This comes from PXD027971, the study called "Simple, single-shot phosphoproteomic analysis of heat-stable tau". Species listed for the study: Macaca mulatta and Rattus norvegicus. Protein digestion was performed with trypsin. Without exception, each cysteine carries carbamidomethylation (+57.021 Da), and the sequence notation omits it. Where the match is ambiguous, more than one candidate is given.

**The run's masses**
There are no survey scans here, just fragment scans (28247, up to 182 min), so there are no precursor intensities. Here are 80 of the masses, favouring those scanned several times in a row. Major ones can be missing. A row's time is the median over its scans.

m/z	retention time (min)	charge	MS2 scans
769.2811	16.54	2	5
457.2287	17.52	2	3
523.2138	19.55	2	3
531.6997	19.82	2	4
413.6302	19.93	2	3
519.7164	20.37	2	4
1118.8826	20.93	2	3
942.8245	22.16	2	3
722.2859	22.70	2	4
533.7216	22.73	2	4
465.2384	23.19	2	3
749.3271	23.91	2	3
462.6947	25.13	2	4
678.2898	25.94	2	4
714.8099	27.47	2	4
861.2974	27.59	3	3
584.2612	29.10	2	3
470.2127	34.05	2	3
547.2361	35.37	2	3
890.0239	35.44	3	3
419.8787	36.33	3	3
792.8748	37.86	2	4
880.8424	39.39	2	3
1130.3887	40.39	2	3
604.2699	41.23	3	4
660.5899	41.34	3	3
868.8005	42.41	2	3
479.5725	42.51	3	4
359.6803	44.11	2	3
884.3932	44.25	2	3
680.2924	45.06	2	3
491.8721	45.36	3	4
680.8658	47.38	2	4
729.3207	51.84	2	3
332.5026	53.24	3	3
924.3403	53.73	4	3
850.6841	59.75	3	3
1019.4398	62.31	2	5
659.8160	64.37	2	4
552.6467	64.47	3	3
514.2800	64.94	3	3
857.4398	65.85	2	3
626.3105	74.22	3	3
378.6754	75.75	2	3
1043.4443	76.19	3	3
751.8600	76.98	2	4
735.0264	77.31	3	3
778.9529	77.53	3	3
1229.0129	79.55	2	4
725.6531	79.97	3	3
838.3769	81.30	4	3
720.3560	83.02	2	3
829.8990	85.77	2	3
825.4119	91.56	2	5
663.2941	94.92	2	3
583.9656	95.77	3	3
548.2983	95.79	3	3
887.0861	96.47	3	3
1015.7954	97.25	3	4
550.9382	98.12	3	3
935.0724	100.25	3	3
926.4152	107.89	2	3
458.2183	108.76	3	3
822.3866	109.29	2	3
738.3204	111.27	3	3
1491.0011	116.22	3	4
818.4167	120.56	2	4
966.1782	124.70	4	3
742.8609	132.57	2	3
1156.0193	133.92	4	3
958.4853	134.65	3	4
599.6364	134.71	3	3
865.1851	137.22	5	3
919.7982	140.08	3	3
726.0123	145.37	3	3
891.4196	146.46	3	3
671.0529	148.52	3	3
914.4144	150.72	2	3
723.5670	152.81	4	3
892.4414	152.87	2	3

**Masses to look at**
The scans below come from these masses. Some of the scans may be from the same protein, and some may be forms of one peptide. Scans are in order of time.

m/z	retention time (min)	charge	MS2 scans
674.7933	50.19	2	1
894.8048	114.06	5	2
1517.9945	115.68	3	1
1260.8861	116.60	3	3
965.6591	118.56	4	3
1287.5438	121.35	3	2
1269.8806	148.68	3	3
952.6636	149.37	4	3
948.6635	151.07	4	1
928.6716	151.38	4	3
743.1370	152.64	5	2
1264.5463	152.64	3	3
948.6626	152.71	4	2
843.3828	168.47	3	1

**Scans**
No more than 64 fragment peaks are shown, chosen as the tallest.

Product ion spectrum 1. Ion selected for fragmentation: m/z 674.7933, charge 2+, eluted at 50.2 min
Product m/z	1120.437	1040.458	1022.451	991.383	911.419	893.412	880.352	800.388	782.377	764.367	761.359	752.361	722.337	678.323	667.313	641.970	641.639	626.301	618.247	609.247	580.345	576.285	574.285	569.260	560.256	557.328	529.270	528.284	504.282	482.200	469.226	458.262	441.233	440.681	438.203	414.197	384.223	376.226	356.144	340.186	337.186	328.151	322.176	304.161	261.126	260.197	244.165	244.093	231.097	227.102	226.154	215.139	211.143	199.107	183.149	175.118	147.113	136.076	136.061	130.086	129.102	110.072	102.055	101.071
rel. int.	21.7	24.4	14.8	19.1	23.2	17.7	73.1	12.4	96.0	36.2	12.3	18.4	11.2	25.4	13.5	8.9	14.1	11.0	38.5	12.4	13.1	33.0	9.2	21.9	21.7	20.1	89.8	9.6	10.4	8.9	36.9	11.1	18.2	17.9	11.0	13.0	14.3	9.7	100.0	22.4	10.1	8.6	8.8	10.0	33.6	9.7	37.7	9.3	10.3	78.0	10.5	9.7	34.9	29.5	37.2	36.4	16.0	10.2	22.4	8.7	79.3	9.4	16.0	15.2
Best candidate: LPEEPSS(ph)PQER
Estimated probability: 80%
Also possible: LPEEPS(ph)SPQER, 20%
Protein: Microtubule-associated protein (EGK_04746, G7N8T0)
Identified fragments, taking the likeliest candidate: 101.071 [immonium Q], 102.055 [immonium E], 175.118 [y1+], 183.149 [a2+], 199.107 [internal-PE-CO], 211.143 [b2+], 227.102 [internal-PE], 304.161 [y2+], 322.176 [b3-H2O+], 340.186 [b3+], 356.144 [internal-PEE], 440.681 [y7++], 441.233 [a4+], 469.226 [b4+], 529.270 [y4+], 569.260 [y10-H3PO4++], 609.247 [y10-H2O++], 618.247 [y10++], 722.337 [b7-H3PO4+], 782.377 [y7-H3PO4+], 880.352 [y7+], 911.419 [y8-H3PO4+], 991.383 [y8-H2O+], 1040.458 [y9-H3PO4+]

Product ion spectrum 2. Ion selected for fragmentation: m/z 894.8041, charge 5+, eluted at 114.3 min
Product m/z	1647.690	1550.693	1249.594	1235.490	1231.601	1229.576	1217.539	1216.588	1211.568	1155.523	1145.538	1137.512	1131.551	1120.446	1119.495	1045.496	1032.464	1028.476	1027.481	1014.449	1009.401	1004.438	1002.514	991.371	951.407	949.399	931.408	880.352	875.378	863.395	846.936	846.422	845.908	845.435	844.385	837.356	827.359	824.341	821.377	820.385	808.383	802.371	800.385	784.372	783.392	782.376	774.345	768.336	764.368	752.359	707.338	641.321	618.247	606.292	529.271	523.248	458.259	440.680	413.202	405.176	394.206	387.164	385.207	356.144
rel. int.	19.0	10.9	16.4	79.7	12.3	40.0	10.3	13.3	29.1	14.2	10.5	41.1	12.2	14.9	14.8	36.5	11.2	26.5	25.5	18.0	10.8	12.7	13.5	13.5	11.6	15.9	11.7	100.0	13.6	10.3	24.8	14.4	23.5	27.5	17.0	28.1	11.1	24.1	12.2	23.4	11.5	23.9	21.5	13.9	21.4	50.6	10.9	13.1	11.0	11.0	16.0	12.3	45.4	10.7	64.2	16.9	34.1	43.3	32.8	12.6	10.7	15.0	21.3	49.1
Best candidate: EFQTGKEPQPSPPAQETGYSTLAQSYPSDLPEEPSS(ph)PQER
Estimated probability: 70%
Also possible: EFQTGKEPQPSPPAQETGYSTLAQSYPSDLPEEPS(ph)SPQER, 20%
Protein: Microtubule-associated protein (EGK_04746, G7N8T0)
Identified fragments, taking the likeliest candidate: 356.144 [internal-PEE], 387.164 [b3-H2O+], 394.206 [internal-PPAQ], 405.176 [b3+], 413.202 [internal-PSDL], 440.680 [y7++], 523.248 [b9++], 529.271 [y4+], 606.292 [b11-H2O++], 618.247 [y10++], 782.376 [y7-H3PO4+], 802.371 [b7-H2O+], 820.385 [b7+], 824.341 [y14++], 880.352 [y7+], 949.399 [y16++], 991.371 [y8-H2O+], 1009.401 [y8+], 1027.481 [b9-H2O+], 1028.476 [b9-NH3+], 1045.496 [b9+], 1120.446 [y9-H2O+], 1137.512 [y10-H3PO4+], 1211.568 [b11-H2O+], 1229.576 [b11+], 1235.490 [y10+], 1647.690 [y14+]

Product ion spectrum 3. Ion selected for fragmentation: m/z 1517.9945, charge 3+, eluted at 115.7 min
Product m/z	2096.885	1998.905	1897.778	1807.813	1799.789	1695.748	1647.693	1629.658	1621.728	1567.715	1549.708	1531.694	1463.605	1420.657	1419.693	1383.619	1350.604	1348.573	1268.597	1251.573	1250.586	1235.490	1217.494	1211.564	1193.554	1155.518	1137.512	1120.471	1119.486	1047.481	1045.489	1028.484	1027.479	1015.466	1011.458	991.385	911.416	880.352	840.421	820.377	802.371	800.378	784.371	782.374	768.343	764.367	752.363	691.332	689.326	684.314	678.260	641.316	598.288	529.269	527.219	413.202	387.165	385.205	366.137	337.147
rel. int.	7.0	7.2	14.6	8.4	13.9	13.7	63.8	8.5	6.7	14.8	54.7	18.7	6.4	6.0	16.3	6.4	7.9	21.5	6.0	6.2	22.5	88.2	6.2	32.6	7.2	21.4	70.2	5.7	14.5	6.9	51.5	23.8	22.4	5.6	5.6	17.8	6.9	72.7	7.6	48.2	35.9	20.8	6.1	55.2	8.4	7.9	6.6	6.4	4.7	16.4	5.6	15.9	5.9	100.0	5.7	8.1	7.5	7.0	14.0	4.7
Best candidate: EFQTGKEPQPS(ph)PPAQETGYSTLAQSYPSDLPEEPSS(ph)PQER isolated at M+2
Estimated probability: 75%
Also possible: -
Protein: Microtubule-associated protein (EGK_04746, G7N8T0), if the peptide is right
Identified fragments: 387.165 [b3-H2O+], 413.202 [internal-PSDL], 529.269 [y4+], 598.288 [y5-H3PO4+], 678.260 [y5-H2O+], 691.332 [b6+], 782.374 [y7-H3PO4+], 802.371 [b7-H2O+], 820.377 [b7+], 880.352 [y7+], 911.416 [y8-H3PO4+], 991.385 [y8-H2O+], 1027.479 [b9-H2O+], 1028.484 [b9-H2O+ 13C], 1045.489 [b9+], 1120.471 [b20++], 1137.512 [y10-H3PO4+], 1211.564 [b11-H3PO4+], 1217.494 [y10-H2O+], 1235.490 [y10+], 1250.586 [y11-H3PO4+], 1348.573 [y11+], 1463.605 [y12+], 1549.708 [y14-H3PO4+], 1629.658 [y14-H2O+], 1647.693 [y14+], 1799.789 [y16-H3PO4+], 1897.778 [y16+], 1998.905 [y18-H3PO4+], 2096.885 [y18+]

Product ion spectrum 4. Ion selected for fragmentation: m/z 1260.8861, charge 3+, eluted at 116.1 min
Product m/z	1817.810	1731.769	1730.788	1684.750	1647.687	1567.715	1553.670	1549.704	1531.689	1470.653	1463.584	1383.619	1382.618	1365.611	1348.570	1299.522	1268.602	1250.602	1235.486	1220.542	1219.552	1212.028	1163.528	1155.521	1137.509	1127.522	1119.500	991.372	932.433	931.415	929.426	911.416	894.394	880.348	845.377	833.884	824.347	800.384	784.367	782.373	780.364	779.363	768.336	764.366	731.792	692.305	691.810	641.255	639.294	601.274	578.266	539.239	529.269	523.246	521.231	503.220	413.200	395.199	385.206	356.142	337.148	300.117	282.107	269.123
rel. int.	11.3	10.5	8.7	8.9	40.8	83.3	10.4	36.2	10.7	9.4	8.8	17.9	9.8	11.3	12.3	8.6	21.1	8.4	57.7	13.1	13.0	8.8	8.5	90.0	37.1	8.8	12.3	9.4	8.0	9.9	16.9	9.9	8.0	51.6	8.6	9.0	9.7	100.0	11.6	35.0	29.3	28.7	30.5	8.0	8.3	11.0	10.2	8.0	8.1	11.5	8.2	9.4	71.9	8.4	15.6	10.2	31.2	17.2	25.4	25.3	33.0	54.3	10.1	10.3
Best candidate: EPQPSPPAQETGYSTLAQSYPSDLPEEPSS(ph)PQER isolated at M+1
Estimated probability: 60%
Also possible: EPQPSPPAQETGYSTLAQSYPSDLPEEPS(ph)SPQER isolated at M+1, 10%; EPQPSPPAQETGYS(ph)TLAQSYPSDLPEEPSSPQER isolated at M+1, 5%
Protein: Microtubule-associated protein (EGK_04746, G7N8T0), if the peptide is right
Identified fragments, taking the likeliest candidate: 282.107 [internal-PSD-H2O], 300.117 [internal-PSD], 337.148 [b3-H2O+], 356.142 [internal-PEE], 413.200 [internal-PSDL], 521.231 [b5-H2O+], 523.246 [internal-PPAQE], 529.269 [y4+], 539.239 [b5+], 639.294 [internal-PSDLPE], 782.373 [y7-H3PO4+], 824.347 [y14++], 880.348 [y7+], 911.416 [y8-H3PO4+], 932.433 [b9+], 991.372 [y8-H2O+], 1137.509 [y10-H3PO4+], 1219.552 [b12+], 1235.486 [y10+], 1250.602 [y11-H3PO4+], 1348.570 [y11+], 1365.611 [b13-NH3+], 1382.618 [b13+], 1383.619 [b13+ 13C], 1463.584 [y12+], 1549.704 [y14-H3PO4+], 1553.670 [b15-NH3+], 1647.687 [y14+]

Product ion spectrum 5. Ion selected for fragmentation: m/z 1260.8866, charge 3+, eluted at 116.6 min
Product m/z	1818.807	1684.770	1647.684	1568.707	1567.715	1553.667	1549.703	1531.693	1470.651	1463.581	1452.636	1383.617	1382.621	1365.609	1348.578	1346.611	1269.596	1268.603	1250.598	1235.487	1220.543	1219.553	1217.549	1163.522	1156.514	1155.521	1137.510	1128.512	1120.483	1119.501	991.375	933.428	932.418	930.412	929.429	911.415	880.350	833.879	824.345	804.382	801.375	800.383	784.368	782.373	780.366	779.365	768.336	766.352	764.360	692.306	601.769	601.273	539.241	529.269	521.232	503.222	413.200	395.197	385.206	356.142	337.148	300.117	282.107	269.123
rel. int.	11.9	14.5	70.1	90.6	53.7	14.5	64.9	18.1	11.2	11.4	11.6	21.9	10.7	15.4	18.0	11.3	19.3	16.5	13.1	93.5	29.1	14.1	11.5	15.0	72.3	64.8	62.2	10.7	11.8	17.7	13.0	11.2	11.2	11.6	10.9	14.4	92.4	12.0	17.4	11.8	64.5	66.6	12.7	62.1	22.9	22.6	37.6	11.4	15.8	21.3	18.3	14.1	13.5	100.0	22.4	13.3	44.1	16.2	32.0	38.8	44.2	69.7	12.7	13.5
Best candidate: EPQPSPPAQETGYSTLAQSYPSDLPEEPSS(ph)PQER isolated at M+1
Estimated probability: 70%
Also possible: EPQPSPPAQETGYSTLAQSYPSDLPEEPS(ph)SPQER isolated at M+1, 15%
Protein: Microtubule-associated protein (EGK_04746, G7N8T0)
Identified fragments, taking the likeliest candidate: 282.107 [internal-PSD-H2O], 300.117 [internal-PSD], 337.148 [b3-H2O+], 356.142 [internal-PEE], 413.200 [internal-PSDL], 521.232 [b5-H2O+], 529.269 [y4+], 539.241 [b5+], 782.373 [y7-H3PO4+], 804.382 [b8+], 824.345 [y14++], 880.350 [y7+], 911.415 [y8-H3PO4+], 991.375 [y8-H2O+], 1137.510 [y10-H3PO4+], 1219.553 [b12+], 1235.487 [y10+], 1250.598 [y11-H3PO4+], 1348.578 [y11+], 1382.621 [b13+], 1383.617 [b13+ 13C], 1452.636 [b14-NH3+], 1463.581 [y12+], 1549.703 [y14-H3PO4+], 1553.667 [b15-NH3+], 1647.684 [y14+]

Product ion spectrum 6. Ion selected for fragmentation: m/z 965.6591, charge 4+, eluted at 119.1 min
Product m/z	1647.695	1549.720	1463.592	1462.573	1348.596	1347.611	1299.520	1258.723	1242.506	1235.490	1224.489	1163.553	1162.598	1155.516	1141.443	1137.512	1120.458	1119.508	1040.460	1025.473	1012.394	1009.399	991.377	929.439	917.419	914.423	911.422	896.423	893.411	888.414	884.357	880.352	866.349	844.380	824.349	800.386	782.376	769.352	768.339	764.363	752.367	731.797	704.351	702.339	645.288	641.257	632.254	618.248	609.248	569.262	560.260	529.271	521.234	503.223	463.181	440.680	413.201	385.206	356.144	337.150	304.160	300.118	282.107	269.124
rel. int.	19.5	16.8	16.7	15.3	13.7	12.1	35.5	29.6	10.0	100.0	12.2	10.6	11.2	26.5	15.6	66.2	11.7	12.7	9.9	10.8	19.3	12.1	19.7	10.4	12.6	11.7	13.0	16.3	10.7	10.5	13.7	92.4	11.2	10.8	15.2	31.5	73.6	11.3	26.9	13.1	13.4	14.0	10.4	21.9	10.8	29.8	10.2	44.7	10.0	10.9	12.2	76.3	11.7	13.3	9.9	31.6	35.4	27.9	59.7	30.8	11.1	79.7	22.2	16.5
Best candidate: EPQPS(ph)PPAQETGYSTLAQSYPSDLPEEPSS(ph)PQER
Estimated probability: 75%
Also possible: EPQPS(ph)PPAQETGYSTLAQSYPSDLPEEPS(ph)SPQER, 10%
Protein: Microtubule-associated protein (EGK_04746, G7N8T0)
Identified fragments, taking the likeliest candidate: 282.107 [internal-PSD-H2O], 300.118 [internal-PSD], 304.160 [y2+], 337.150 [b3-H2O+], 356.144 [internal-PEE], 413.201 [internal-PSDL], 440.680 [y7++], 463.181 [internal-YPSD], 521.234 [b5-H3PO4+], 529.271 [y4+], 569.262 [y10-H3PO4++], 609.248 [y10-H2O++], 618.248 [y10++], 782.376 [y7-H3PO4+], 824.349 [y14++], 866.349 [b8-H2O+], 880.352 [y7+], 884.357 [b8+], 911.422 [y8-H3PO4+], 914.423 [b9-H3PO4+], 991.377 [y8-H2O+], 1009.399 [y8+], 1012.394 [b9+], 1040.460 [y9-H3PO4+], 1137.512 [y10-H3PO4+], 1141.443 [b10+], 1224.489 [b11-H2O+], 1235.490 [y10+], 1242.506 [b11+], 1299.520 [b12+], 1348.596 [y11+], 1462.573 [b13+], 1463.592 [y12+], 1549.720 [y14-H3PO4+], 1647.695 [y14+]

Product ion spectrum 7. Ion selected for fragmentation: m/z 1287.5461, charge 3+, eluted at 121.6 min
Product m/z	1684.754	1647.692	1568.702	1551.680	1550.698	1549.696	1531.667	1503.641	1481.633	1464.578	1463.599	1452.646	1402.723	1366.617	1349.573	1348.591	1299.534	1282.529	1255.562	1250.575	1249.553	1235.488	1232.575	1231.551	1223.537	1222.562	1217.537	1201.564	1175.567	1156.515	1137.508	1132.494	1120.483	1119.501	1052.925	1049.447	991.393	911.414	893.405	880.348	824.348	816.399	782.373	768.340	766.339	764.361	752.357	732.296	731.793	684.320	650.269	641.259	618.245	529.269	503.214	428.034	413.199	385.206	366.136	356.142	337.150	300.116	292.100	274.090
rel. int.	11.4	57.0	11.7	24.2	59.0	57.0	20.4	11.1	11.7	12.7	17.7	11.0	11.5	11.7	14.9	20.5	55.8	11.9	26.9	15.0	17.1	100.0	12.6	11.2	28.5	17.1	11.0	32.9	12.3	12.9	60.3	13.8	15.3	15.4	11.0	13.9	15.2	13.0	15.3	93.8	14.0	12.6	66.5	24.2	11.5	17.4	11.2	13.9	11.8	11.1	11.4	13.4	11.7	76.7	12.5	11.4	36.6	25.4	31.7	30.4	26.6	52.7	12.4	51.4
Best candidate: EPQPS(ph)PPAQETGYSTLAQSYPSDLPEEPSS(ph)PQER isolated at M+1
Estimated probability: 60%
Also possible: EPQPS(ph)PPAQETGYSTLAQSYPSDLPEEPS(ph)SPQER isolated at M+1, 10%
Protein: Microtubule-associated protein (EGK_04746, G7N8T0), if the peptide is right
Identified fragments, taking the likeliest candidate: 300.116 [internal-PSD], 337.150 [b3-H2O+], 356.142 [internal-PEE], 413.199 [internal-PSDL], 529.269 [y4+], 618.245 [y10++], 732.296 [y12++], 782.373 [y7-H3PO4+], 824.348 [y14++], 880.348 [y7+], 911.414 [y8-H3PO4+], 991.393 [y8-H2O+], 1137.508 [y10-H3PO4+], 1201.564 [b12-H3PO4+], 1235.488 [y10+], 1299.534 [b12+], 1348.591 [y11+], 1452.646 [y13-H3PO4+], 1463.599 [y12+], 1549.696 [y14-H3PO4+], 1550.698 [y14-H3PO4+ 13C], 1647.692 [y14+]

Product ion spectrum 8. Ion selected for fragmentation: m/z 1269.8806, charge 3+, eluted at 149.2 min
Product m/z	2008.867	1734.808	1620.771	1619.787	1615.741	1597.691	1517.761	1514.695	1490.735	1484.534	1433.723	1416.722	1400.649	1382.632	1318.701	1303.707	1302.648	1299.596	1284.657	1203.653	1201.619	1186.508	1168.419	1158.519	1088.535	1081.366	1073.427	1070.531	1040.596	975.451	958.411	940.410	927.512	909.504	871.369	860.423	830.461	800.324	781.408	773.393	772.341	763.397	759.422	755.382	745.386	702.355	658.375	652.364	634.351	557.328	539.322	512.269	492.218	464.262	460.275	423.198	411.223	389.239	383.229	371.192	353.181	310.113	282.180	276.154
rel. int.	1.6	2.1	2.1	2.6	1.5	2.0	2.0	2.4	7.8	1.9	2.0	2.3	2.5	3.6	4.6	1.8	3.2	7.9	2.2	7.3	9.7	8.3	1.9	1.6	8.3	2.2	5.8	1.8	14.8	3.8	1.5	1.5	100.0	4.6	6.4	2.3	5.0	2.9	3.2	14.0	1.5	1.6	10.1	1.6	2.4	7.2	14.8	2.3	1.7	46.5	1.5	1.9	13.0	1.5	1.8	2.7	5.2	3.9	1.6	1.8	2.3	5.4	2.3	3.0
Best candidate: GHDLS(ph)PLASDILTNTS(ph)GSM(ox)DEGDDYLPATTPALEK
Estimated probability: 60%
Also possible: GHDLS(ph)PLASDILTNTSGS(ph)M(ox)DEGDDYLPATTPALEK, 35%
Protein: Microtubule-associated protein (EGK_04746, G7N8T0)
Identified fragments, taking the likeliest candidate: 276.154 [y2+], 282.180 [internal-PLA], 310.113 [b3+], 371.192 [internal-PATT], 383.229 [internal-LPAT], 389.239 [y3+], 411.223 [internal-PALE], 423.198 [b4+], 460.275 [y4+], 464.262 [y9++], 492.218 [b5-H3PO4+], 539.322 [y5-H2O+], 557.328 [y5+], 658.375 [y6+], 702.355 [b7-H3PO4+], 759.422 [y7+], 772.341 [a7+], 773.393 [b8-H3PO4+], 800.324 [b7+], 830.461 [y8+], 860.423 [b9-H3PO4+], 871.369 [b8+], 909.504 [y9-H2O+], 927.512 [y9+], 958.411 [b9+], 975.451 [b10-H3PO4+], 1040.596 [y10+], 1073.427 [b10+], 1088.535 [b11-H3PO4+], 1158.519 [a11+], 1186.508 [b11+], 1201.619 [b12-H3PO4+], 1203.653 [y11+], 1299.596 [b12+], 1302.648 [b13-H3PO4+], 1318.701 [y12+], 1382.632 [b13-H2O+], 1400.649 [b13+], 1416.722 [b14-H3PO4+], 1433.723 [y13+], 1490.735 [y14+], 1514.695 [b14+], 1517.761 [b15-H3PO4+], 1615.741 [b15+], 1619.787 [y15+], 1734.808 [y16+], 2008.867 [y19-NH3+]

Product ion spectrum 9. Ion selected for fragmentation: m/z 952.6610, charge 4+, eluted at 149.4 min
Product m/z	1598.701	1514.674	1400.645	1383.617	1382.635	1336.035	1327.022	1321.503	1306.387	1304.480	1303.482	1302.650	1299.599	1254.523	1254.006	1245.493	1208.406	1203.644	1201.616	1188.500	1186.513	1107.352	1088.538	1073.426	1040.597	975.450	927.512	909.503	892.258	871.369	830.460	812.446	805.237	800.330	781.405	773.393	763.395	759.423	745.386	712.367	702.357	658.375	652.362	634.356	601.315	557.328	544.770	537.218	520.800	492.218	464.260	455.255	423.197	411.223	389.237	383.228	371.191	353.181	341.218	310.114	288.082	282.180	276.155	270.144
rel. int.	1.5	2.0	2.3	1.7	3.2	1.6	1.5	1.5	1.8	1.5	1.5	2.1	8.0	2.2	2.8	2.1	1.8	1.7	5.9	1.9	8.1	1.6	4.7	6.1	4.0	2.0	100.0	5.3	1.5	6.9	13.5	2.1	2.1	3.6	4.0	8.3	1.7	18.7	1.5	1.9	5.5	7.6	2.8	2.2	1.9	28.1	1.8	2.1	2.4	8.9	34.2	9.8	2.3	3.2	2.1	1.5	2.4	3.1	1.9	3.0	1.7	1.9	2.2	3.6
Best candidate: GHDLS(ph)PLASDILTNTS(ph)GSM(ox)DEGDDYLPATTPALEK
Estimated probability: 35%
Also possible: GHDLS(ph)PLASDILTNTSGS(ph)M(ox)DEGDDYLPATTPALEK, 35%; GHDLS(ph)PLASDILTNT(ph)SGSM(ox)DEGDDYLPATTPALEK, 15%; GHDLS(ph)PLASDILTNTSGSM(ox)DEGDDY(ph)LPATTPALEK, 10%
Protein: Microtubule-associated protein (EGK_04746, G7N8T0)
Identified fragments, taking the likeliest candidate: 270.144 [internal-PAT], 276.155 [y2+], 282.180 [internal-PLA], 288.082 [internal-GDD], 310.114 [b3+], 371.191 [internal-PATT], 383.228 [internal-LPAT], 389.237 [y3+], 411.223 [internal-PALE], 423.197 [b4+], 455.255 [y9-H2O++], 464.260 [y9++], 492.218 [b5-H3PO4+], 520.800 [y10++], 537.218 [b10++], 544.770 [b11-H3PO4++], 557.328 [y5+], 601.315 [b12-H3PO4++], 658.375 [y6+], 702.357 [b7-H3PO4+], 759.423 [y7+], 773.393 [b8-H3PO4+], 800.330 [b7+], 812.446 [y8-H2O+], 830.460 [y8+], 871.369 [b8+], 909.503 [y9-H2O+], 927.512 [y9+], 975.450 [b10-H3PO4+], 1040.597 [y10+], 1073.426 [b10+], 1088.538 [b11-H3PO4+], 1186.513 [b11+], 1201.616 [b12-H3PO4+], 1254.006 [b24-H3PO4++], 1299.599 [b12+], 1382.635 [b13-H2O+], 1400.645 [b13+], 1514.674 [b14+], 1598.701 [b15-NH3+]

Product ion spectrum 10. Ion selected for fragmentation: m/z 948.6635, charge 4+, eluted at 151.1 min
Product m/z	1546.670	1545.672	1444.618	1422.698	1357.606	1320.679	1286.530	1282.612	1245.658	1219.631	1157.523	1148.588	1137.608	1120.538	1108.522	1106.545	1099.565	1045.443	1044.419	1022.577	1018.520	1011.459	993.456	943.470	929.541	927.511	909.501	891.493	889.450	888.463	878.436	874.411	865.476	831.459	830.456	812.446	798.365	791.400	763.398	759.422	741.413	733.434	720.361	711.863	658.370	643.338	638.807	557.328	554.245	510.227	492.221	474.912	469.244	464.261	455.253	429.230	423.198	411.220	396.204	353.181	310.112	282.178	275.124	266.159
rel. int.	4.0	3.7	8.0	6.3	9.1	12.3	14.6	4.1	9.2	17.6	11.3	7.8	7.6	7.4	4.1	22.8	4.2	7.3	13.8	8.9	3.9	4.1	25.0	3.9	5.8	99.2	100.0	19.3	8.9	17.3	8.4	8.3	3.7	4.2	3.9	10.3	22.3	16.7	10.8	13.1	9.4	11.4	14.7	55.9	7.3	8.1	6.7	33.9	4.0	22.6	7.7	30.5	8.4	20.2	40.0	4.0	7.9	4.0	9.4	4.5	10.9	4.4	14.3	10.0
Best candidate: GHDLSPLASDILTNTS(ph)GS(ph)MDEGDDYLPATTPALEK
Estimated probability: 25%
Also possible: GHDLSPLASDILTNTS(ph)GSMDEGDDY(ph)LPATTPALEK, 20%; GHDLSPLASDILTNT(ph)SGS(ph)MDEGDDYLPATTPALEK, 15%; GHDLSPLASDILTNT(ph)SGSMDEGDDY(ph)LPATTPALEK, 10%
Protein: Microtubule-associated protein (EGK_04746, G7N8T0), if the peptide is right
Identified fragments, taking the likeliest candidate: 282.178 [internal-PLA], 310.112 [b3+], 396.204 [b8++], 411.220 [internal-PALE], 423.198 [b4+], 429.230 [internal-SDIL], 455.253 [y9-H2O++], 464.261 [y9++], 492.221 [b5-H2O+], 510.227 [b5+], 557.328 [y5+], 658.370 [y6+], 720.361 [b7+], 741.413 [y7-H2O+], 759.422 [y7+], 791.400 [b8+], 812.446 [y8-H2O+], 830.456 [y8+], 878.436 [b9+], 909.501 [y9-H2O+], 927.511 [y9+], 993.456 [b10+], 1022.577 [y10-H2O+], 1045.443 [y19++], 1106.545 [b11+], 1219.631 [b12+], 1320.679 [b13+]
Another precursor seems to contribute: VDDKDKIEGVGAATSAELDMPFYEDK (3+, m/z 948.45): 554.245 [y4+], 798.365 [y6+], 943.470 [b8+], 1099.565 [b10+], 1444.618 [y12+], 1545.672 [y13+]

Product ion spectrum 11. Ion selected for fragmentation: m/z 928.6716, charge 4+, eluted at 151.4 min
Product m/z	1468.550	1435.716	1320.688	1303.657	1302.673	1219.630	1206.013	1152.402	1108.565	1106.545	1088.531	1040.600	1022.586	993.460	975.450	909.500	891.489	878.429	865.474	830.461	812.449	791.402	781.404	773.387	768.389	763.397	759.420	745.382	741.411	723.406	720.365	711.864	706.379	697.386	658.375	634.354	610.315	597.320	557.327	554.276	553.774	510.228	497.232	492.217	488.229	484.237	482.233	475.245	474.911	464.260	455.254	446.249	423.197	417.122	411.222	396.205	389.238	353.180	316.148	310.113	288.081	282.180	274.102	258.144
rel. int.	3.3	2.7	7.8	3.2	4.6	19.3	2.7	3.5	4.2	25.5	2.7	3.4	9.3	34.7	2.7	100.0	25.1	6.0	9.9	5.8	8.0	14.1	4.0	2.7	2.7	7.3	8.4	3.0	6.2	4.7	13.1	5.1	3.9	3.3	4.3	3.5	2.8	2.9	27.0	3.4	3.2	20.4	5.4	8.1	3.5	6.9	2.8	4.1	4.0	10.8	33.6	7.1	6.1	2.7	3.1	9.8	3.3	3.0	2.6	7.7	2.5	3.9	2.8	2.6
Best candidate: GHDLSPLASDILTNTSGS(ph)MDEGDDYLPATTPALEK
Estimated probability: 40%
Also possible: GHDLSPLASDILTNTS(ph)GSMDEGDDYLPATTPALEK, 35%; GHDLSPLASDILTNTSGSMDEGDDY(ph)LPATTPALEK, 5%; GHDLSPLASDILTNT(ph)SGSMDEGDDYLPATTPALEK, 5%
Protein: Microtubule-associated protein (EGK_04746, G7N8T0)
Identified fragments, taking the likeliest candidate: 258.144 [y2-H2O+], 274.102 [internal-ASD], 282.180 [internal-PLA], 288.081 [internal-GDD], 310.113 [b3+], 316.148 [internal-DLS], 389.238 [y3+], 396.205 [b8++], 411.222 [internal-PALE], 417.122 [internal-DEGD], 423.197 [b4+], 455.254 [y9-H2O++], 464.260 [y9++], 482.233 [a5+], 484.237 [internal-PLASD], 488.229 [b10-H2O++], 492.217 [b5-H2O+], 497.232 [b10++], 510.228 [b5+], 553.774 [b11++], 554.276 [b11++ 13C], 557.327 [y5+], 597.320 [internal-PLASDI], 610.315 [b12++], 658.375 [y6+], 720.365 [b7+], 741.411 [y7-H2O+], 759.420 [y7+], 768.389 [b15++], 773.387 [b8-H2O+], 791.402 [b8+], 812.449 [y8-H2O+], 830.461 [y8+], 878.429 [b9+], 909.500 [y9-H2O+], 975.450 [b10-H2O+], 993.460 [b10+], 1022.586 [y10-H2O+], 1040.600 [y10+], 1088.531 [b11-H2O+], 1106.545 [b11+], 1206.013 [b24-H3PO4++], 1219.630 [b12+], 1302.673 [b13-H2O+], 1320.688 [b13+]

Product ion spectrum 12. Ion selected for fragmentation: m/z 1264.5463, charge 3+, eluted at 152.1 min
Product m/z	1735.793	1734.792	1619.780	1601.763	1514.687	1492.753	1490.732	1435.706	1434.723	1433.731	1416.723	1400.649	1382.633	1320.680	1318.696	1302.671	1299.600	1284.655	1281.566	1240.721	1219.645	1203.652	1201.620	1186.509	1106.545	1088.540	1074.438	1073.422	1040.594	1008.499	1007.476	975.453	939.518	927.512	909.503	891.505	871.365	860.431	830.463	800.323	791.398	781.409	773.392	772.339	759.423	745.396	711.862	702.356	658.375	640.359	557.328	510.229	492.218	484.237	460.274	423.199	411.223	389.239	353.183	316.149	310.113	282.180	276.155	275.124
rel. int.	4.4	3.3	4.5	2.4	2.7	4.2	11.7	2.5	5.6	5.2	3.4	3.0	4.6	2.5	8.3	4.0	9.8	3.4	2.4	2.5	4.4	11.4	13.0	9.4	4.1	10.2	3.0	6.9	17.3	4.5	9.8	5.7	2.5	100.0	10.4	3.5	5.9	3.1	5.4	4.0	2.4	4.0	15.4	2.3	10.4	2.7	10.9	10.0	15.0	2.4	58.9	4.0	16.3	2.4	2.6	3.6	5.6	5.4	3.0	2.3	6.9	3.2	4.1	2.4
Best candidate: GHDLS(ph)PLASDILTNTS(ph)GSMDEGDDYLPATTPALEK
Estimated probability: 40%
Also possible: GHDLS(ph)PLASDILTNTSGS(ph)MDEGDDYLPATTPALEK, 35%; GHDLS(ph)PLASDILTNT(ph)SGSMDEGDDYLPATTPALEK, 20%
Protein: Microtubule-associated protein (EGK_04746, G7N8T0)
Identified fragments, taking the likeliest candidate: 276.155 [y2+], 282.180 [internal-PLA], 310.113 [b3+], 316.149 [internal-SDI], 389.239 [y3+], 411.223 [internal-PALE], 423.199 [b4+], 460.274 [y4+], 484.237 [internal-PLASD], 492.218 [b5-H3PO4+], 557.328 [y5+], 640.359 [y6-H2O+], 658.375 [y6+], 702.356 [b7-H3PO4+], 759.423 [y7+], 772.339 [a7+], 773.392 [b8-H3PO4+], 800.323 [b7+], 830.463 [y8+], 860.431 [b9-H3PO4+], 871.365 [b8+], 909.503 [y9-H2O+], 927.512 [y9+], 975.453 [b10-H3PO4+], 1040.594 [y10+], 1073.422 [b10+], 1088.540 [b11-H3PO4+], 1186.509 [b11+], 1201.620 [b12-H3PO4+], 1203.652 [y11+], 1281.566 [b12-H2O+], 1299.600 [b12+], 1302.671 [b13-H3PO4+], 1318.696 [y12+], 1382.633 [b13-H2O+], 1400.649 [b13+], 1416.723 [b14-H3PO4+], 1433.731 [y13+], 1434.723 [y13+ 13C], 1490.732 [y14+], 1514.687 [b14+], 1601.763 [y15-H2O+], 1619.780 [y15+], 1734.792 [y16+], 1735.793 [y16+ 13C]

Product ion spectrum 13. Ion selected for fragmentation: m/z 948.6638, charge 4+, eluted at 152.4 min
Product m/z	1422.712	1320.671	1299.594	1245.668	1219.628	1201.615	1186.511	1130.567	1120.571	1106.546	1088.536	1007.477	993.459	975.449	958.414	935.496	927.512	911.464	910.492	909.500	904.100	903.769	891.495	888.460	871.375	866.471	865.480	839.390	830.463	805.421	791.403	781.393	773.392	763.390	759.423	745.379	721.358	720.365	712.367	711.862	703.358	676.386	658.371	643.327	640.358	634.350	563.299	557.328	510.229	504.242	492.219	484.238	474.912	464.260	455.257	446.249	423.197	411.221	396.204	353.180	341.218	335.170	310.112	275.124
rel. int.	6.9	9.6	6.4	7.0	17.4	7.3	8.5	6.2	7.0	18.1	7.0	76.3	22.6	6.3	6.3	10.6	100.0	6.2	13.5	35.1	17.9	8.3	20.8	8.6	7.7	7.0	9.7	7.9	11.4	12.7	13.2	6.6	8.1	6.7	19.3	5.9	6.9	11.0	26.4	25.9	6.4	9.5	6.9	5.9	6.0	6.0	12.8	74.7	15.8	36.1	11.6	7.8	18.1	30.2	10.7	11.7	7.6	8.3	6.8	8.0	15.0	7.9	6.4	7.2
Best candidate: GHDLSPLASDILTNTS(ph)GS(ph)MDEGDDYLPATTPALEK
Estimated probability: 15%
Also possible: GHDLSPLASDILTNT(ph)S(ph)GSMDEGDDYLPATTPALEK, 10%; GHDLSPLASDILTNT(ph)SGS(ph)MDEGDDYLPATTPALEK, 10%; GHDLSPLASDILTNTS(ph)GSMDEGDDY(ph)LPATTPALEK, 10%
Protein: Microtubule-associated protein (EGK_04746, G7N8T0), if the peptide is right
Identified fragments, taking the likeliest candidate: 310.112 [b3+], 396.204 [b8++], 411.221 [internal-PALE], 423.197 [b4+], 455.257 [y9-H2O++], 464.260 [y9++], 484.238 [internal-PLASD], 492.219 [b5-H2O+], 510.229 [b5+], 557.328 [y5+], 640.358 [y6-H2O+], 658.371 [y6+], 720.365 [b7+], 759.423 [y7+], 773.392 [b8-H2O+], 791.403 [b8+], 830.463 [y8+], 909.500 [y9-H2O+], 910.492 [y9-NH3+], 927.512 [y9+], 975.449 [b10-H2O+], 993.459 [b10+], 1088.536 [b11-H2O+], 1106.546 [b11+], 1201.615 [b12-H2O+], 1219.628 [b12+], 1320.671 [b13+]

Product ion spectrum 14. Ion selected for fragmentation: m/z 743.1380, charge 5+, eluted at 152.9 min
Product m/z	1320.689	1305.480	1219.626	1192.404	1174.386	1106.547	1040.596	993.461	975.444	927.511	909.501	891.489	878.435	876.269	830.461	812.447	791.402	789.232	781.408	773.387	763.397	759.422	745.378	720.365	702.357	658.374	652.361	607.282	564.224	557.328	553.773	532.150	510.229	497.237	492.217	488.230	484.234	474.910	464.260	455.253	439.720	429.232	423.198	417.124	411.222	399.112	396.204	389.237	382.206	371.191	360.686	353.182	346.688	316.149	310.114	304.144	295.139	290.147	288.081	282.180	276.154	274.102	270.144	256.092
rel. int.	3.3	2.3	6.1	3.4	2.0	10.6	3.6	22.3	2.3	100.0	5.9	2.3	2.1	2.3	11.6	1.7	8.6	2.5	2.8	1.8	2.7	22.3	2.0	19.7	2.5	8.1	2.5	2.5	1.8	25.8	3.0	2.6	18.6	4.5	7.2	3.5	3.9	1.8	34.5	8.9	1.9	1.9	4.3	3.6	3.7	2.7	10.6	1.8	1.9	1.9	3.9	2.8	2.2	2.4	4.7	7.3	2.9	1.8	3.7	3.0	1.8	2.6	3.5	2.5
Best candidate: GHDLSPLASDILTNTS(ph)GSMDEGDDYLPATTPALEK
Estimated probability: 35%
Also possible: GHDLSPLASDILTNTSGS(ph)MDEGDDYLPATTPALEK, 35%; GHDLSPLASDILTNT(ph)SGSMDEGDDYLPATTPALEK, 20%; GHDLSPLASDILTNTSGSMDEGDDY(ph)LPATTPALEK, 5%
Protein: Microtubule-associated protein (EGK_04746, G7N8T0)
Identified fragments, taking the likeliest candidate: 256.092 [internal-ASD-H2O], 270.144 [internal-PAT], 274.102 [internal-ASD], 276.154 [y2+], 282.180 [internal-PLA], 288.081 [internal-GDD], 295.139 [b6-H2O++], 304.144 [b6++], 310.114 [b3+], 316.149 [internal-DLS], 360.686 [b7++], 371.191 [internal-PATT], 389.237 [y3+], 396.204 [b8++], 411.222 [internal-PALE], 417.124 [internal-DEGD], 423.198 [b4+], 429.232 [internal-SDIL], 439.720 [b9++], 455.253 [y9-H2O++], 464.260 [y9++], 488.230 [b10-H2O++], 492.217 [b5-H2O+], 497.237 [b10++], 510.229 [b5+], 553.773 [b11++], 557.328 [y5+], 607.282 [b6+], 658.374 [y6+], 702.357 [b7-H2O+], 720.365 [b7+], 759.422 [y7+], 773.387 [b8-H2O+], 791.402 [b8+], 812.447 [y8-H2O+], 830.461 [y8+], 878.435 [b9+], 909.501 [y9-H2O+], 927.511 [y9+], 975.444 [b10-H2O+], 993.461 [b10+], 1040.596 [y10+], 1106.547 [b11+], 1219.626 [b12+]

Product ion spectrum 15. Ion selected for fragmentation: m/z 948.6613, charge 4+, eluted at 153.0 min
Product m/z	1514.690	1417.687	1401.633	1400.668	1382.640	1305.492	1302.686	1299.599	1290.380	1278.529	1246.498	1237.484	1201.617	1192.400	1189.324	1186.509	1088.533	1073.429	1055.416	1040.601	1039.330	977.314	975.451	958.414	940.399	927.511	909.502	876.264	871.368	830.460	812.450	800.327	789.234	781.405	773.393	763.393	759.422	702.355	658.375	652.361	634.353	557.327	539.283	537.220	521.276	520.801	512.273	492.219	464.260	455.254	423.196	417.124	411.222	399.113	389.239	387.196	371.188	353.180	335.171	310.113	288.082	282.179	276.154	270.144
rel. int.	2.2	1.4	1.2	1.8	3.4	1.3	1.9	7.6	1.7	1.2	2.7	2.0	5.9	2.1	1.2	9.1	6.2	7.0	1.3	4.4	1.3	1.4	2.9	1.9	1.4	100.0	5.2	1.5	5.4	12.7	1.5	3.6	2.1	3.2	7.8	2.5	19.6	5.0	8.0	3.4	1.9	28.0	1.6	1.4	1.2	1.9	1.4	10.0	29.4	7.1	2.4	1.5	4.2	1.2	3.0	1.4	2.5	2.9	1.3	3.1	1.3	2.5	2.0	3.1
Best candidate: GHDLS(ph)PLASDILTNTS(ph)GSMDEGDDYLPATTPALEK
Estimated probability: 30%
Also possible: GHDLS(ph)PLASDILTNTSGS(ph)MDEGDDYLPATTPALEK, 30%; GHDLS(ph)PLASDILTNTSGSMDEGDDY(ph)LPATTPALEK, 20%; GHDLS(ph)PLASDILTNT(ph)SGSMDEGDDYLPATTPALEK, 15%
Protein: Microtubule-associated protein (EGK_04746, G7N8T0)
Identified fragments, taking the likeliest candidate: 270.144 [internal-PAT], 276.154 [y2+], 282.179 [internal-PLA], 288.082 [internal-GDD], 310.113 [b3+], 387.196 [b8-H3PO4++], 389.239 [y3+], 411.222 [internal-PALE], 417.124 [internal-DEGD], 423.196 [b4+], 455.254 [y9-H2O++], 464.260 [y9++], 492.219 [b5-H3PO4+], 520.801 [y10++], 537.220 [b10++], 539.283 [internal-PATTPA], 557.327 [y5+], 658.375 [y6+], 702.355 [b7-H3PO4+], 759.422 [y7+], 773.393 [b8-H3PO4+], 800.327 [b7+], 812.450 [y8-H2O+], 830.460 [y8+], 871.368 [b8+], 909.502 [y9-H2O+], 927.511 [y9+], 940.399 [b9-H2O+], 975.451 [b10-H3PO4+], 1040.601 [y10+], 1055.416 [b10-H2O+], 1073.429 [b10+], 1088.533 [b11-H3PO4+], 1186.509 [b11+], 1201.617 [b12-H3PO4+], 1237.484 [b23++], 1299.599 [b12+], 1382.640 [b13-H2O+], 1514.690 [b14+]

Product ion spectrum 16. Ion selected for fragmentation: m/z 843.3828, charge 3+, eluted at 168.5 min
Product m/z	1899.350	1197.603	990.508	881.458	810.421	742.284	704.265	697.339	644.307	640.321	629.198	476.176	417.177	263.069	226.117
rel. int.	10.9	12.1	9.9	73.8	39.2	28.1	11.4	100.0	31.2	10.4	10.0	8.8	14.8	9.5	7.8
Best candidate: S(ph)M(ox)SINLPMSCLDSIALGFNFGR isolated at M+2
Estimated probability: 55%
Also possible: SM(ox)S(ph)INLPMSCLDSIALGFNFGR isolated at M+2, 35%
Protein: Microtubule-associated protein (EGK_04746, G7N8T0)
Identified fragments, taking the likeliest candidate: 417.177 [b4-H3PO4+], 476.176 [internal-SCLD], 629.198 [b5+], 640.321 [y5+], 644.307 [b6-H3PO4+], 697.339 [y6+], 742.284 [b6+], 810.421 [y7+], 881.458 [y8+]

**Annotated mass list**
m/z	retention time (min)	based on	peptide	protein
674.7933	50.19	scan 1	LPEEPSS(ph)PQER (site uncertain)	Microtubule-associated protein (G7N8T0)
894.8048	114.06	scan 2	EFQTGKEPQPSPPAQETGYSTLAQSYPSDLPEEPSS(ph)PQER (site uncertain)	Microtubule-associated protein (G7N8T0)
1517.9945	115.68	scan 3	EFQTGKEPQPS(ph)PPAQETGYSTLAQSYPSDLPEEPSS(ph)PQER isolated at M+2 (uncertain)	Microtubule-associated protein (G7N8T0), if the peptide is right
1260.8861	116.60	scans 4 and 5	EPQPSPPAQETGYSTLAQSYPSDLPEEPSS(ph)PQER isolated at M+1 (site uncertain)	Microtubule-associated protein (G7N8T0)
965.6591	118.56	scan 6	EPQPS(ph)PPAQETGYSTLAQSYPSDLPEEPSS(ph)PQER (site uncertain)	Microtubule-associated protein (G7N8T0)
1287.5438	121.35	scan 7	EPQPS(ph)PPAQETGYSTLAQSYPSDLPEEPSS(ph)PQER isolated at M+1 (uncertain)	Microtubule-associated protein (G7N8T0), if the peptide is right
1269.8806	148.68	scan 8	GHDLS(ph)PLASDILTNTS(ph)GSM(ox)DEGDDYLPATTPALEK (site uncertain)	Microtubule-associated protein (G7N8T0)
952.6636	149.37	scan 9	GHDLS(ph)PLASDILTNTS(ph)GSM(ox)DEGDDYLPATTPALEK (site uncertain)	Microtubule-associated protein (G7N8T0)
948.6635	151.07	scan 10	GHDLSPLASDILTNTS(ph)GS(ph)MDEGDDYLPATTPALEK (only a guess)	Microtubule-associated protein (G7N8T0), if the peptide is right
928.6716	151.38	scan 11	GHDLSPLASDILTNTSGS(ph)MDEGDDYLPATTPALEK (site uncertain)	Microtubule-associated protein (G7N8T0)
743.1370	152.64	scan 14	GHDLSPLASDILTNTS(ph)GSMDEGDDYLPATTPALEK (site uncertain)	Microtubule-associated protein (G7N8T0)
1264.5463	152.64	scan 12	GHDLS(ph)PLASDILTNTS(ph)GSMDEGDDYLPATTPALEK (site uncertain)	Microtubule-associated protein (G7N8T0)
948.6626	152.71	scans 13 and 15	GHDLS(ph)PLASDILTNTS(ph)GSMDEGDDYLPATTPALEK (site uncertain)	Microtubule-associated protein (G7N8T0)
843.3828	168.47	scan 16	S(ph)M(ox)SINLPMSCLDSIALGFNFGR isolated at M+2 (site uncertain)	Microtubule-associated protein (G7N8T0)

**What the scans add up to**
- Scans 1, 2, 5, 6, 8, 9, 11, 12, 14, 15 and 16: 5 peptides of Microtubule-associated protein (EGK_04746, G7N8T0). These scans cover residues 619-658 and 699-755 of its 1827 residues. Scans 3, 4, 7, 10 and 13 may belong here too.